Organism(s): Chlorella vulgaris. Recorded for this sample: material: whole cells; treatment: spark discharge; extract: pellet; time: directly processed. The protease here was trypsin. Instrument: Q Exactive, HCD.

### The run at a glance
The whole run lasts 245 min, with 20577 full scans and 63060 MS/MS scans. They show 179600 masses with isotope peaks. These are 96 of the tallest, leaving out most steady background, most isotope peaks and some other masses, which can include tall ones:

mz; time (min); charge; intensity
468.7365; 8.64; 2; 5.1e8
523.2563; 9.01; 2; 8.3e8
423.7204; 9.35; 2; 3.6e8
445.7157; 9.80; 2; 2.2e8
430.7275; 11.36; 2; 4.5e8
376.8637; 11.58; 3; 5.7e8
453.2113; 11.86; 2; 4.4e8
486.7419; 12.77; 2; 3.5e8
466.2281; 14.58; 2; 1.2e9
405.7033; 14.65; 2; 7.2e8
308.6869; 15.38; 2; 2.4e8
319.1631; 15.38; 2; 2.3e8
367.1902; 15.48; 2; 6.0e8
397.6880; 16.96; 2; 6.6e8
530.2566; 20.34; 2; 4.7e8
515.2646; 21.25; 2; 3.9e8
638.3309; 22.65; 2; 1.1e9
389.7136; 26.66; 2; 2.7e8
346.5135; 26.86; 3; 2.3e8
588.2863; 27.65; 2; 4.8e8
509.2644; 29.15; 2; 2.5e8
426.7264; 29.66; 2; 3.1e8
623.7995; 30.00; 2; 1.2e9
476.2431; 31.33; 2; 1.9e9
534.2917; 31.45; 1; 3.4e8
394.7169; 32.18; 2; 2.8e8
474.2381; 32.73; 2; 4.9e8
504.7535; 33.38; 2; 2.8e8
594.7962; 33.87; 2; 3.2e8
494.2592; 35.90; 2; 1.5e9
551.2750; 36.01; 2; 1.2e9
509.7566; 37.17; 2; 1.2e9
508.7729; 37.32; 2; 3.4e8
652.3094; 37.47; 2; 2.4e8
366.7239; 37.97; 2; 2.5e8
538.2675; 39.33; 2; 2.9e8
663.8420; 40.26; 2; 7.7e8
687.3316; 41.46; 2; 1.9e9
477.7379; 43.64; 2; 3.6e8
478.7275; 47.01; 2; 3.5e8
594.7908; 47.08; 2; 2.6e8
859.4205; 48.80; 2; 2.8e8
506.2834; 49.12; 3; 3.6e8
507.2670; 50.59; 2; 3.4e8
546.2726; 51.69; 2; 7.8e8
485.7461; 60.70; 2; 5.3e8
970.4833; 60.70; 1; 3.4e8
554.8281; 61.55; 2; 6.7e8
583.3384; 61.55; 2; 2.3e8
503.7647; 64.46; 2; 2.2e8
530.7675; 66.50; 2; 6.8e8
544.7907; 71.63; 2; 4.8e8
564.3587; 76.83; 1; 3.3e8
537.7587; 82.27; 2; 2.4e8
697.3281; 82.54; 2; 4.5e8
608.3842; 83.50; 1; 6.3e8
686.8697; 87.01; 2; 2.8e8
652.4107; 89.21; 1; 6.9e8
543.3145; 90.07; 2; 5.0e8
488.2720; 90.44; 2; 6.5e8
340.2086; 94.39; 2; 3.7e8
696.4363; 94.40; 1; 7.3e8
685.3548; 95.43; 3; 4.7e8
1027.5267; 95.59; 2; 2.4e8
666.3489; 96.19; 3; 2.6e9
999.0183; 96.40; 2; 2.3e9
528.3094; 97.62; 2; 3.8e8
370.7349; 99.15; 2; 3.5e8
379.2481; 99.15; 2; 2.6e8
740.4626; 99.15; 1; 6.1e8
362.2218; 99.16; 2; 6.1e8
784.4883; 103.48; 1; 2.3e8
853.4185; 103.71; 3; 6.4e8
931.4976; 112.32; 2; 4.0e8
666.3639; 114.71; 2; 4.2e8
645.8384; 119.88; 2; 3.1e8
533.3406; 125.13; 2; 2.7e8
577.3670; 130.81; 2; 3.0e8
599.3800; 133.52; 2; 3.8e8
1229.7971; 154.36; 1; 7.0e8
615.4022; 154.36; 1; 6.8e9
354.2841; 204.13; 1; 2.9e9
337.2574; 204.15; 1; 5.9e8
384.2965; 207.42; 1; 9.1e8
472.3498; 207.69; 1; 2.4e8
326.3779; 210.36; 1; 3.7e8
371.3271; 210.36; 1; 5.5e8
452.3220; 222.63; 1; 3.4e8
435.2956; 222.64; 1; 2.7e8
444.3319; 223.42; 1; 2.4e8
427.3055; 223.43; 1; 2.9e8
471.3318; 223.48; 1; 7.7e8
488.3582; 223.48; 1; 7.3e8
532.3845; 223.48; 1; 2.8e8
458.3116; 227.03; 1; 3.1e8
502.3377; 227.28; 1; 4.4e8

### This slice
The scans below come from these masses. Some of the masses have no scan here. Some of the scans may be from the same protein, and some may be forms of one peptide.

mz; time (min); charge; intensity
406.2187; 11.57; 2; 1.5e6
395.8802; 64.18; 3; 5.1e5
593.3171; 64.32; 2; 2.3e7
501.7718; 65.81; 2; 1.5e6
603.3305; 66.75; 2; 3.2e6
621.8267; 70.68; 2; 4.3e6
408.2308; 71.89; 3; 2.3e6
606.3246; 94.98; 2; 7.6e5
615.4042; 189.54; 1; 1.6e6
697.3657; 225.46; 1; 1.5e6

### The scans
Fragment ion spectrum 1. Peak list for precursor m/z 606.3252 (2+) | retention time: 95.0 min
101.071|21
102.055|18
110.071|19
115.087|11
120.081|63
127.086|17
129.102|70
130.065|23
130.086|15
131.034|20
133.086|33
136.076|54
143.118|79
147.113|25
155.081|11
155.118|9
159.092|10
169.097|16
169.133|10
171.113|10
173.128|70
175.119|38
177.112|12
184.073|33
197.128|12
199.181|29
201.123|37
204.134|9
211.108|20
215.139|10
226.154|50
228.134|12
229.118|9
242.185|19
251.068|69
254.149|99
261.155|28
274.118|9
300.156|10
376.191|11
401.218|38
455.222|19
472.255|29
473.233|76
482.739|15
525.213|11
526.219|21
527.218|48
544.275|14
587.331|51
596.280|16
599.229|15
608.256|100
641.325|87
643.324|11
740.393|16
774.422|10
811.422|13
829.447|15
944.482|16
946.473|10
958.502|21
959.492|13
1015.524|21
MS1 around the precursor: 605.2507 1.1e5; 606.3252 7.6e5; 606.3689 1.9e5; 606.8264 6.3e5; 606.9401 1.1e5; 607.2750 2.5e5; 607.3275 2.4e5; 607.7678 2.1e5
Marked peaks: imm(Q) (101.071); imm(F) (120.081); y1-H2O (129.102); y1-NH3 (130.086); y1 (147.113); y2 (204.134); a2 (226.154); b2 (254.149); y3 (261.155); b3 (401.218); b4 (472.255); y5 (473.233); y6 (544.275); y7 (641.325); y8 (740.393); y9 (811.422); y10 (958.502)
Top hit: [Delta:H(2)C(2)]-VQFAVPAPDGGK
Match confidence: strong

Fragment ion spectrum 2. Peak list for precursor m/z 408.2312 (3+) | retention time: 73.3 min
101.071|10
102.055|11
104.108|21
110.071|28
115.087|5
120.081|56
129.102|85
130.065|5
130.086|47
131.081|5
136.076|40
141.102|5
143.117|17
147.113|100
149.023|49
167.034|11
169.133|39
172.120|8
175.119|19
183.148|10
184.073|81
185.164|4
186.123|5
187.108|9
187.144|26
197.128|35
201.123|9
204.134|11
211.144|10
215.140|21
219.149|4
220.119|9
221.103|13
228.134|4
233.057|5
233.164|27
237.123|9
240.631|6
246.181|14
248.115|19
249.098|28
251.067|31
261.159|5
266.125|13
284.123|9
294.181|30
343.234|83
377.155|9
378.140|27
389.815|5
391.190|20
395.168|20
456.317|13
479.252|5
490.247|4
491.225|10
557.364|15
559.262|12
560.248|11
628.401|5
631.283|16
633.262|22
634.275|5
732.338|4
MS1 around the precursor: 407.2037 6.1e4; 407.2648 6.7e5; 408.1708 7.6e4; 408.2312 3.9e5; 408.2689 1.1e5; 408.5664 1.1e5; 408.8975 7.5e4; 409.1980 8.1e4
Marked peaks: a1 (101.071); imm(E) (102.055); imm(H) (110.071); y1-H2O (129.102); y1-NH3 (130.086); y1 (147.113); y3^2 (172.120); y2 (246.181); b2-H2O (248.115); b2-NH3 (249.098); b2 (266.125); y3 (343.234); b3-H2O (377.155); b3-NH3 (378.140); b3 (395.168); y4 (456.317); b4-NH3 (491.225); y5 (557.364); y6 (628.401)
Top hit: QHELSATLPVK
Match confidence: very strong

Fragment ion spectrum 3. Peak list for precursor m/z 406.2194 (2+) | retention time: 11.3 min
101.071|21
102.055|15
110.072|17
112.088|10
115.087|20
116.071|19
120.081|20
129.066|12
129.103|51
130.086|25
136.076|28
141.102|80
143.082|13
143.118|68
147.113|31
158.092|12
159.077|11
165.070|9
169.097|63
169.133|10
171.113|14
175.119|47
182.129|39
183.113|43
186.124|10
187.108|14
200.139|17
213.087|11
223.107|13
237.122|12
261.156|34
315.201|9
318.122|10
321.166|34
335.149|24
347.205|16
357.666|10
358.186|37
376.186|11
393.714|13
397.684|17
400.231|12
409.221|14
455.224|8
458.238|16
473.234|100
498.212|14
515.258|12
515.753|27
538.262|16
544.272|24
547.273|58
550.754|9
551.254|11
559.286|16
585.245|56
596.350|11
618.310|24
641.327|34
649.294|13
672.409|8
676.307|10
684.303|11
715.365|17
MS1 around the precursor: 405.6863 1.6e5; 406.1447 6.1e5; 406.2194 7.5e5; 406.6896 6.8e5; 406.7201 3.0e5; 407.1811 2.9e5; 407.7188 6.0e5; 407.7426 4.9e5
Relative to scan 1, the neutral mass is about 400.21 Da lighter. Shared peaks include that scan's y1, y3, y5, y6 and y7.
Marked peaks: y1-H2O (129.103); y1-NH3 (130.086); a2 (143.118); y1 (147.113); b2 (171.113); y2-H2O (186.124); y2-NH3 (187.108); y5^2 (237.122); y3 (261.156); y7^2 (321.166); y4 (376.186); y5-H2O (455.224); y5 (473.234); y6 (544.272); y7 (641.327)
Top hit: AVPAPDGGK
Match confidence: very strong

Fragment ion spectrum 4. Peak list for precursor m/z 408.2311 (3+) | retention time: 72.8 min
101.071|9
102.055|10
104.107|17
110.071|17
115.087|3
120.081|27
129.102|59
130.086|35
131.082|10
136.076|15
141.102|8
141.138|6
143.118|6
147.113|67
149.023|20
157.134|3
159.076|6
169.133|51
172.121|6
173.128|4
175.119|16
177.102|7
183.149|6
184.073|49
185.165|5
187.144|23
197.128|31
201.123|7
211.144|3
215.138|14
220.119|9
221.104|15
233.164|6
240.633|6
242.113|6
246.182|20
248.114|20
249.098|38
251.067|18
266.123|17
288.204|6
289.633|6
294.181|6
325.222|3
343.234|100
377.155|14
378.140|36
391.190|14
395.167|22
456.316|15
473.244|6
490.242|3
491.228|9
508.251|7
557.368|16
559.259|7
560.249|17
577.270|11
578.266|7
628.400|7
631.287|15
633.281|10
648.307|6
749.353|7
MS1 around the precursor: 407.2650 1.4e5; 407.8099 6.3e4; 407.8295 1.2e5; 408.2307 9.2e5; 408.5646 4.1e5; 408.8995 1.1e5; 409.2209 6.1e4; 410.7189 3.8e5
The same precursor as scan 2. Shared peaks include that scan's b3, y1, y2, y3, y3^2, y4, y5 and y6.
Marked peaks: a1 (101.071); imm(E) (102.055); imm(H) (110.071); y1-H2O (129.102); y1-NH3 (130.086); internal SA-CO (131.082); y1 (147.113); internal SA (159.076); internal PV-CO (169.133); y3^2 (172.121); internal LS-CO (173.128); internal LP-CO (183.149); internal TL-CO (187.144); internal PV (197.128); internal LS (201.123); internal LP (211.144); internal TL (215.138); y2 (246.182); b2-H2O (248.114); b2-NH3 (249.098); b2 (266.123); b5-NH3^2 (289.633); y3-H2O (325.222); y3 (343.234); b3-H2O (377.155); b3-NH3 (378.140); b3 (395.167); y4 (456.316); b4-H2O (490.242); b4-NH3 (491.228); b4 (508.251); y5 (557.368); b5-H2O (577.270); y6 (628.400); b6-H2O (648.307); b7-H2O (749.353)
Top hit: QHELSATLPVK
Match confidence: very strong

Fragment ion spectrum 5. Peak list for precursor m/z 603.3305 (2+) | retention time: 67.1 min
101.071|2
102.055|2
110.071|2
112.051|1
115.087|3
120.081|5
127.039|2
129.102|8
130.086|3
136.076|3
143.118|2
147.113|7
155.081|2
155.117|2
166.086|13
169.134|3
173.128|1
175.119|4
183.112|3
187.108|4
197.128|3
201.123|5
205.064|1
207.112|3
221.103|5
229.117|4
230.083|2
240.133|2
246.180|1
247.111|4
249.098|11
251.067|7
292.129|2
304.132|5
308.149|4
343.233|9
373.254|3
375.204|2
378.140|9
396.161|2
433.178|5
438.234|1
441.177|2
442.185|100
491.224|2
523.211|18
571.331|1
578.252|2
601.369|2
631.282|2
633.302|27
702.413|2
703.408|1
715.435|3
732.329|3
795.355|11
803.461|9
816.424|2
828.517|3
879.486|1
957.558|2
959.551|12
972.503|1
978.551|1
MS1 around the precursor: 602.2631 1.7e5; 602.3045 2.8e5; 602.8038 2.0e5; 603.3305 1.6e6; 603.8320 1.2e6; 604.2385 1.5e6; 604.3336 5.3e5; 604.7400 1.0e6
Against scan 4, this peptide measures about 17.03 Da lighter. Recurring here: that scan's y1, y2 and y3. Moved by the same mass: that scan's b2 to 249.098, b3 to 378.140, b4 to 491.224.
Marked peaks: imm(Q) (101.071); imm(E) (102.055); imm(H) (110.071); y1-H2O (129.102); y1-NH3 (130.086); y1 (147.113); a2 (221.103); y2 (246.180); b2 (249.098); y3 (343.233); b3 (378.140); b4 (491.224); b5 (578.252); b6-H2O (631.282); y7 (715.435); b7-H2O (732.329); y8 (828.517); y9 (957.558)
Top hit: [Gln->pyro-Glu]-QHELSATLPVK
Match confidence: very strong

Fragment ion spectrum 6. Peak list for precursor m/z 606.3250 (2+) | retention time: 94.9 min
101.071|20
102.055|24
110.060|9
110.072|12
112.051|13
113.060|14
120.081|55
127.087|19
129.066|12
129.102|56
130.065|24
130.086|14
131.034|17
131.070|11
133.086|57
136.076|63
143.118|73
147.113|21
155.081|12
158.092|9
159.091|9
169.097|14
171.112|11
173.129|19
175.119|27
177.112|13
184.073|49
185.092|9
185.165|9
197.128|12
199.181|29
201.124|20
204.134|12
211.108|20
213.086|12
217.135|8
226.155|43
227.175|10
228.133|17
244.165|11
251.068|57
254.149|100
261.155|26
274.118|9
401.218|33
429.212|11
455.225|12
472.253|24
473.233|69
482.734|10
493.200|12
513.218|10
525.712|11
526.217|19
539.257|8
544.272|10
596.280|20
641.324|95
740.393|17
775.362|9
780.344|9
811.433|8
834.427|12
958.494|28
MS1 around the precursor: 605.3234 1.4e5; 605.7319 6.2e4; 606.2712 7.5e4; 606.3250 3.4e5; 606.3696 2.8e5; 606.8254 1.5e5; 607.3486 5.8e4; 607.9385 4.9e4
Same precursor as scan 1 and at about the same time. Shared peaks include that scan's y2, y3, y5, y6, y7, y8, y9 and y10.
Marked peaks: imm(Q) (101.071); imm(F) (120.081); y1-H2O (129.102); y1-NH3 (130.086); y1 (147.113); y2 (204.134); a2 (226.155); b2 (254.149); y3 (261.155); b3 (401.218); b4-NH3 (455.225); b4 (472.253); y5 (473.233); y6 (544.272); y7 (641.324); y8 (740.393); y9 (811.433); y10 (958.494)
Top hit: [Delta:H(2)C(2)]-VQFAVPAPDGGK
Match confidence: strong

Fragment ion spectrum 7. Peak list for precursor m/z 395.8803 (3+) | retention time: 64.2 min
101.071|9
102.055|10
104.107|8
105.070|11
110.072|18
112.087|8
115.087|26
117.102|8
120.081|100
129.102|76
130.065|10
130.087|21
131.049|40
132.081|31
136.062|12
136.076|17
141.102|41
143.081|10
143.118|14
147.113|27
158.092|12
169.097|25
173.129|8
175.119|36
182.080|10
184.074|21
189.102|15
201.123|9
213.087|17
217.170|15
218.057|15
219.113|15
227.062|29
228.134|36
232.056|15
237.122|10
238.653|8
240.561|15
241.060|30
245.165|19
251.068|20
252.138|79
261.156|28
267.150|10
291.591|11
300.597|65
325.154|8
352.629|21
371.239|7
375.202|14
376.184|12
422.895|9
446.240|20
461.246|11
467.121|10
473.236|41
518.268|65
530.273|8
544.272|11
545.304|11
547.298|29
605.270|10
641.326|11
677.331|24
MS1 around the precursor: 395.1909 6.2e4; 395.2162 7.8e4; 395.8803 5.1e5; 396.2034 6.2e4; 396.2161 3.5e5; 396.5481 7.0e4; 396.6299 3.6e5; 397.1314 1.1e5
Against scan 6, this peptide measures about 26.02 Da lighter. Recurring here: scan 6's y1, y3, y5, y6 and y7. Shifted by that mass: that scan's b2 to 228.134, b3 to 375.202, b4 to 446.240.
Marked peaks: imm(Q) (101.071); imm(F) (120.081); y1-H2O (129.102); y1-NH3 (130.087); y1 (147.113); b2 (228.134); y5^2 (237.122); y3 (261.156); b3 (375.202); y4 (376.184); b4 (446.240); y5 (473.236); y6 (544.272); b5 (545.304); y7 (641.326)
Top hit: VQFAVPAPDGGK
Match confidence: very strong

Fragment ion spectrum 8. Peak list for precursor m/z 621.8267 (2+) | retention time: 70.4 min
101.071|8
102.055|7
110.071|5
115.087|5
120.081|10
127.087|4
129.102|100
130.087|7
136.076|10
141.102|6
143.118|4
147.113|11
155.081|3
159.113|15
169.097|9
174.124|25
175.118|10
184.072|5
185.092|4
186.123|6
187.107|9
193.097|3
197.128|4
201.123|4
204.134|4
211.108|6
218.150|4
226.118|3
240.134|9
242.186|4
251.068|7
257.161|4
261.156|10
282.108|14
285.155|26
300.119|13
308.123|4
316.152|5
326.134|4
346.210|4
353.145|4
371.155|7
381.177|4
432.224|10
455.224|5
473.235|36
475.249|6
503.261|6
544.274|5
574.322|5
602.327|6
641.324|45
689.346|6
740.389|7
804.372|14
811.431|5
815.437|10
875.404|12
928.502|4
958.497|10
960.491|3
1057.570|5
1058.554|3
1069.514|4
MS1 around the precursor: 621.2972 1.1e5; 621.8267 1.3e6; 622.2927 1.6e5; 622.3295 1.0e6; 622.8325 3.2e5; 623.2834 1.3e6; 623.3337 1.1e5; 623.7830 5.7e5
Compared with scan 7, this peptide measures about 57.02 Da heavier. Recurring here: that scan's y1, y3, y5, y6 and y7. Moved by the same mass: scan 7's b2 to 285.155, b3 to 432.224, b4 to 503.261, b5 to 602.327.
Marked peaks: imm(Q) (101.071); imm(F) (120.081); a1 (129.102); y1-NH3 (130.087); internal PA-CO (141.102); y1 (147.113); internal PA (169.097); y2-H2O (186.123); y2-NH3 (187.107); internal VP (197.128); y2 (204.134); a2 (257.161); y3 (261.156); b2 (285.155); internal PAPD (381.177); b3 (432.224); y5-H2O (455.224); y5 (473.235); b4 (503.261); y6 (544.274); b5 (602.327); y7 (641.324); y8 (740.389); y9 (811.431); y10 (958.497)
Top hit: [Carbamidomethyl]-VQFAVPAPDGGK
Match confidence: moderate

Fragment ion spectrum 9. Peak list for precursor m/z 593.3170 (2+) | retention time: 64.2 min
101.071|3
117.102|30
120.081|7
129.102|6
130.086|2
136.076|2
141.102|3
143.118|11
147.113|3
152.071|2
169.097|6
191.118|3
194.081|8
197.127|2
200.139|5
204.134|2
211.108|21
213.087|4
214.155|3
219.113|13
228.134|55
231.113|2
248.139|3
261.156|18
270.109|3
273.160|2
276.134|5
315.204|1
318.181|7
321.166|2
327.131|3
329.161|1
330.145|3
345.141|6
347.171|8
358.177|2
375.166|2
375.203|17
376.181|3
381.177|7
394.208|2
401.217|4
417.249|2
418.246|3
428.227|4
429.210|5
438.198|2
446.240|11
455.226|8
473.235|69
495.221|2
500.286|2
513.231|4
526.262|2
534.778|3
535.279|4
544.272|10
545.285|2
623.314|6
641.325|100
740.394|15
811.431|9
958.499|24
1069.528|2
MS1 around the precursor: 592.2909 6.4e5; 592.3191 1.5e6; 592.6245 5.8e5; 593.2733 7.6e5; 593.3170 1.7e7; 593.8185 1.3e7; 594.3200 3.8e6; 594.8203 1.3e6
The same neutral mass as scan 7, in a different charge state and at about the same time. The peaks in common include scan 7's b3, b4, y1, y3, y4, y5, y6 and y7.
Marked peaks: imm(Q) (101.071); imm(F) (120.081); y1-H2O (129.102); y1-NH3 (130.086); internal PA-CO (141.102); y1 (147.113); internal PA (169.097); internal FA-CO (191.118); internal VP (197.127); a2 (200.139); y2 (204.134); b2-NH3 (211.108); internal PD (213.087); internal FA (219.113); b2 (228.134); internal QF-CO (248.139); y3 (261.156); internal PDG (270.109); internal QF (276.134); internal FAV (318.181); y7^2 (321.166); internal PDGG (327.131); internal QFA (347.171); b3-NH3 (358.177); b3 (375.203); y4 (376.181); internal PAPD (381.177); a4 (418.246); b4-H2O (428.227); b4-NH3 (429.210); internal PAPDG (438.198); b4 (446.240); y5-H2O (455.226); y5 (473.235); internal PAPDGG (495.221); y6-H2O (526.262); y11-H2O^2 (534.778); y11-H2O^2+i (535.279); y6 (544.272); y7-H2O (623.314); y7 (641.325); y8 (740.394); y9 (811.431); y10 (958.499); y11-NH3 (1069.528)
Top hit: VQFAVPAPDGGK
Match confidence: very strong

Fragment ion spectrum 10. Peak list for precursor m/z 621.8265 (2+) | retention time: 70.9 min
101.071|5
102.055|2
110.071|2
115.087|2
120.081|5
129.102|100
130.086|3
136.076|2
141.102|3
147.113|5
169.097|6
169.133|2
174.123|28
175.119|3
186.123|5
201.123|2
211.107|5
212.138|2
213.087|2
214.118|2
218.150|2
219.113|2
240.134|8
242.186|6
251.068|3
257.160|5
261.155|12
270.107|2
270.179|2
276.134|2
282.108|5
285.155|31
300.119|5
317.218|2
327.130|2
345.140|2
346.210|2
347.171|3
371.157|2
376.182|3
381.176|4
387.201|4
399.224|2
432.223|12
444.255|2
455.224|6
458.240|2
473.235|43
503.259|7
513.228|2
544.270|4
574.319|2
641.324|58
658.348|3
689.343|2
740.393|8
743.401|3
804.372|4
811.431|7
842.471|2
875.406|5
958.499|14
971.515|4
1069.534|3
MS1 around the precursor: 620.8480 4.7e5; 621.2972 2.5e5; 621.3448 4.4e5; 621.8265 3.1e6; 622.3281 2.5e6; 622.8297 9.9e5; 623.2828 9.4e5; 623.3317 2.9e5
Against scan 9, the neutral mass is about 57.02 Da heavier. Shared peaks include that scan's y3, y4, y5, y6, y7, y8, y9 and y10. Moved by the same mass: that scan's b2 to 285.155, b3 to 432.223, b4 to 503.259.
Marked peaks: imm(Q) (101.071); imm(F) (120.081); a1 (129.102); y1-NH3 (130.086); internal PA-CO (141.102); y1 (147.113); internal PA (169.097); y2-H2O (186.123); internal PD (213.087); internal FA (219.113); a2 (257.160); y3 (261.155); internal PDG (270.107); internal QF (276.134); b2 (285.155); internal PDGG (327.130); internal QFA (347.171); y4 (376.182); internal PAPD (381.176); b3 (432.223); y5-H2O (455.224); y5 (473.235); b4 (503.259); y6 (544.270); y7 (641.324); y8 (740.393); y9 (811.431); y10 (958.499); y11-NH3 (1069.534)
Top hit: [Carbamidomethyl]-VQFAVPAPDGGK
Match confidence: moderate

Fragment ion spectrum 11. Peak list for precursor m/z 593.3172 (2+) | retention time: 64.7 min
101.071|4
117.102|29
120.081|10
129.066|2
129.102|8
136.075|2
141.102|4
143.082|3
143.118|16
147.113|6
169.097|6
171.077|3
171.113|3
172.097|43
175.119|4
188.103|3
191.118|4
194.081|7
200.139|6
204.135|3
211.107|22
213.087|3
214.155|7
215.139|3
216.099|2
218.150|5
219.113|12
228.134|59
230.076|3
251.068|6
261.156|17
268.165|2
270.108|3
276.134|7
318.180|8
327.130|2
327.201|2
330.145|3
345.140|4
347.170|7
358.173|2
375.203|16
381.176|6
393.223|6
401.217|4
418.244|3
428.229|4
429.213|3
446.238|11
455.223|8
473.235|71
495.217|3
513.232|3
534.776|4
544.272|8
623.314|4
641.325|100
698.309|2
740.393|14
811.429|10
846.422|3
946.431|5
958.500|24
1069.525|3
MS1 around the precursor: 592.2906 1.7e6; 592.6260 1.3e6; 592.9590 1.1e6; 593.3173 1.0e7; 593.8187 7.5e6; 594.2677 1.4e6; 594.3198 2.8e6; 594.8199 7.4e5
The same precursor as scan 9. Shared peaks include scan 9's y2, y3, y5, y6, y7, y8, y9 and y10.
Marked peaks: imm(Q) (101.071); imm(F) (120.081); y1-H2O (129.102); internal PA-CO (141.102); internal AV-CO (143.118); y1 (147.113); internal PA (169.097); internal AV (171.113); internal FA-CO (191.118); a2 (200.139); y2 (204.135); b2-NH3 (211.107); internal PD (213.087); internal FA (219.113); b2 (228.134); internal DGG (230.076); y3 (261.156); internal AVP (268.165); internal PDG (270.108); internal QF (276.134); internal FAV (318.180); internal PDGG (327.130); internal QFA (347.170); b3-NH3 (358.173); b3 (375.203); internal PAPD (381.176); a4 (418.244); b4-H2O (428.229); b4-NH3 (429.213); b4 (446.238); y5-H2O (455.223); y5 (473.235); internal PAPDGG (495.217); y11-H2O^2 (534.776); y6 (544.272); y7-H2O (623.314); y7 (641.325); y8 (740.393); y9 (811.429); y10 (958.500); y11-NH3 (1069.525)
Top hit: VQFAVPAPDGGK
Match confidence: very strong

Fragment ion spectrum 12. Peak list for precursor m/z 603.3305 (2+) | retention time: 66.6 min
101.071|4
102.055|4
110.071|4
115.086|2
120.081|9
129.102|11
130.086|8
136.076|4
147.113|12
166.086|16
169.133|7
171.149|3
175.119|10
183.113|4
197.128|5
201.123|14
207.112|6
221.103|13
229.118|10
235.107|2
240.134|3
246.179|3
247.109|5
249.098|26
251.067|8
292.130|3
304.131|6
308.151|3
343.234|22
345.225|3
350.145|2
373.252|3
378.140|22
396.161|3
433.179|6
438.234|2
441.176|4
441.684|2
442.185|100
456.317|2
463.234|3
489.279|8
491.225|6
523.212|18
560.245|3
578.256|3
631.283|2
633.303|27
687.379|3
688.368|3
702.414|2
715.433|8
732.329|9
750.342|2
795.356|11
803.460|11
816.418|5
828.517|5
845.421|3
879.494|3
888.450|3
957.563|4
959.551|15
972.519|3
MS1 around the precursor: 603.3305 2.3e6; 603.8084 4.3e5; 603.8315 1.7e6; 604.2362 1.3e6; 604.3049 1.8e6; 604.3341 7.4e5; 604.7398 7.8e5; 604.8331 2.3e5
Same precursor as scan 5. Recurring here: that scan's b4, b5, y1, y2, y3, y7, y8 and y9.
Marked peaks: imm(Q) (101.071); imm(E) (102.055); imm(H) (110.071); y1-H2O (129.102); y1-NH3 (130.086); y1 (147.113); a2 (221.103); y2 (246.179); b2 (249.098); y3 (343.234); a3 (350.145); b3 (378.140); y4 (456.317); b4 (491.225); b5-H2O (560.245); b5 (578.256); b6-H2O (631.283); y7 (715.433); b7-H2O (732.329); b7 (750.342); y8 (828.517); b8-H2O (845.421); y9 (957.563)
Top hit: [Gln->pyro-Glu]-QHELSATLPVK
Match confidence: very strong

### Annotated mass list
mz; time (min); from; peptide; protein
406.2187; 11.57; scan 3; AVPAPDGGK; Ferredoxin thioredoxin reductase alpha chain domain-containing protein (A0A9D4TX09)
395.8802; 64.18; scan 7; VQFAVPAPDGGK; Ferredoxin thioredoxin reductase alpha chain domain-containing protein (A0A9D4TX09)
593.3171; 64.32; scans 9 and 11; VQFAVPAPDGGK; Ferredoxin thioredoxin reductase alpha chain domain-containing protein (A0A9D4TX09)
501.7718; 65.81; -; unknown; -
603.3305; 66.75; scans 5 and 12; [Gln->pyro-Glu]-QHELSATLPVK; Ferredoxin thioredoxin reductase alpha chain domain-containing protein (A0A9D4TX09)
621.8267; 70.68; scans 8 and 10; [Carbamidomethyl]-VQFAVPAPDGGK (uncertain); Ferredoxin thioredoxin reductase alpha chain domain-containing protein (A0A9D4TX09), if the peptide is right
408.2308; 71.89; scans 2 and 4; QHELSATLPVK; Ferredoxin thioredoxin reductase alpha chain domain-containing protein (A0A9D4TX09)
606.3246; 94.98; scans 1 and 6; [Delta:H(2)C(2)]-VQFAVPAPDGGK; Ferredoxin thioredoxin reductase alpha chain domain-containing protein (A0A9D4TX09)
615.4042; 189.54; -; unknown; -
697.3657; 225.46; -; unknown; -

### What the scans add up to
- Scans 1, 2, 3, 4, 5, 6, 7, 9, 11 and 12: 3 peptides of Ferredoxin thioredoxin reductase alpha chain domain-containing protein (D9Q98_006055, A0A9D4TX09). These scans cover residues 88-110 of its 126 residues. Scans 8 and 10 may belong here too.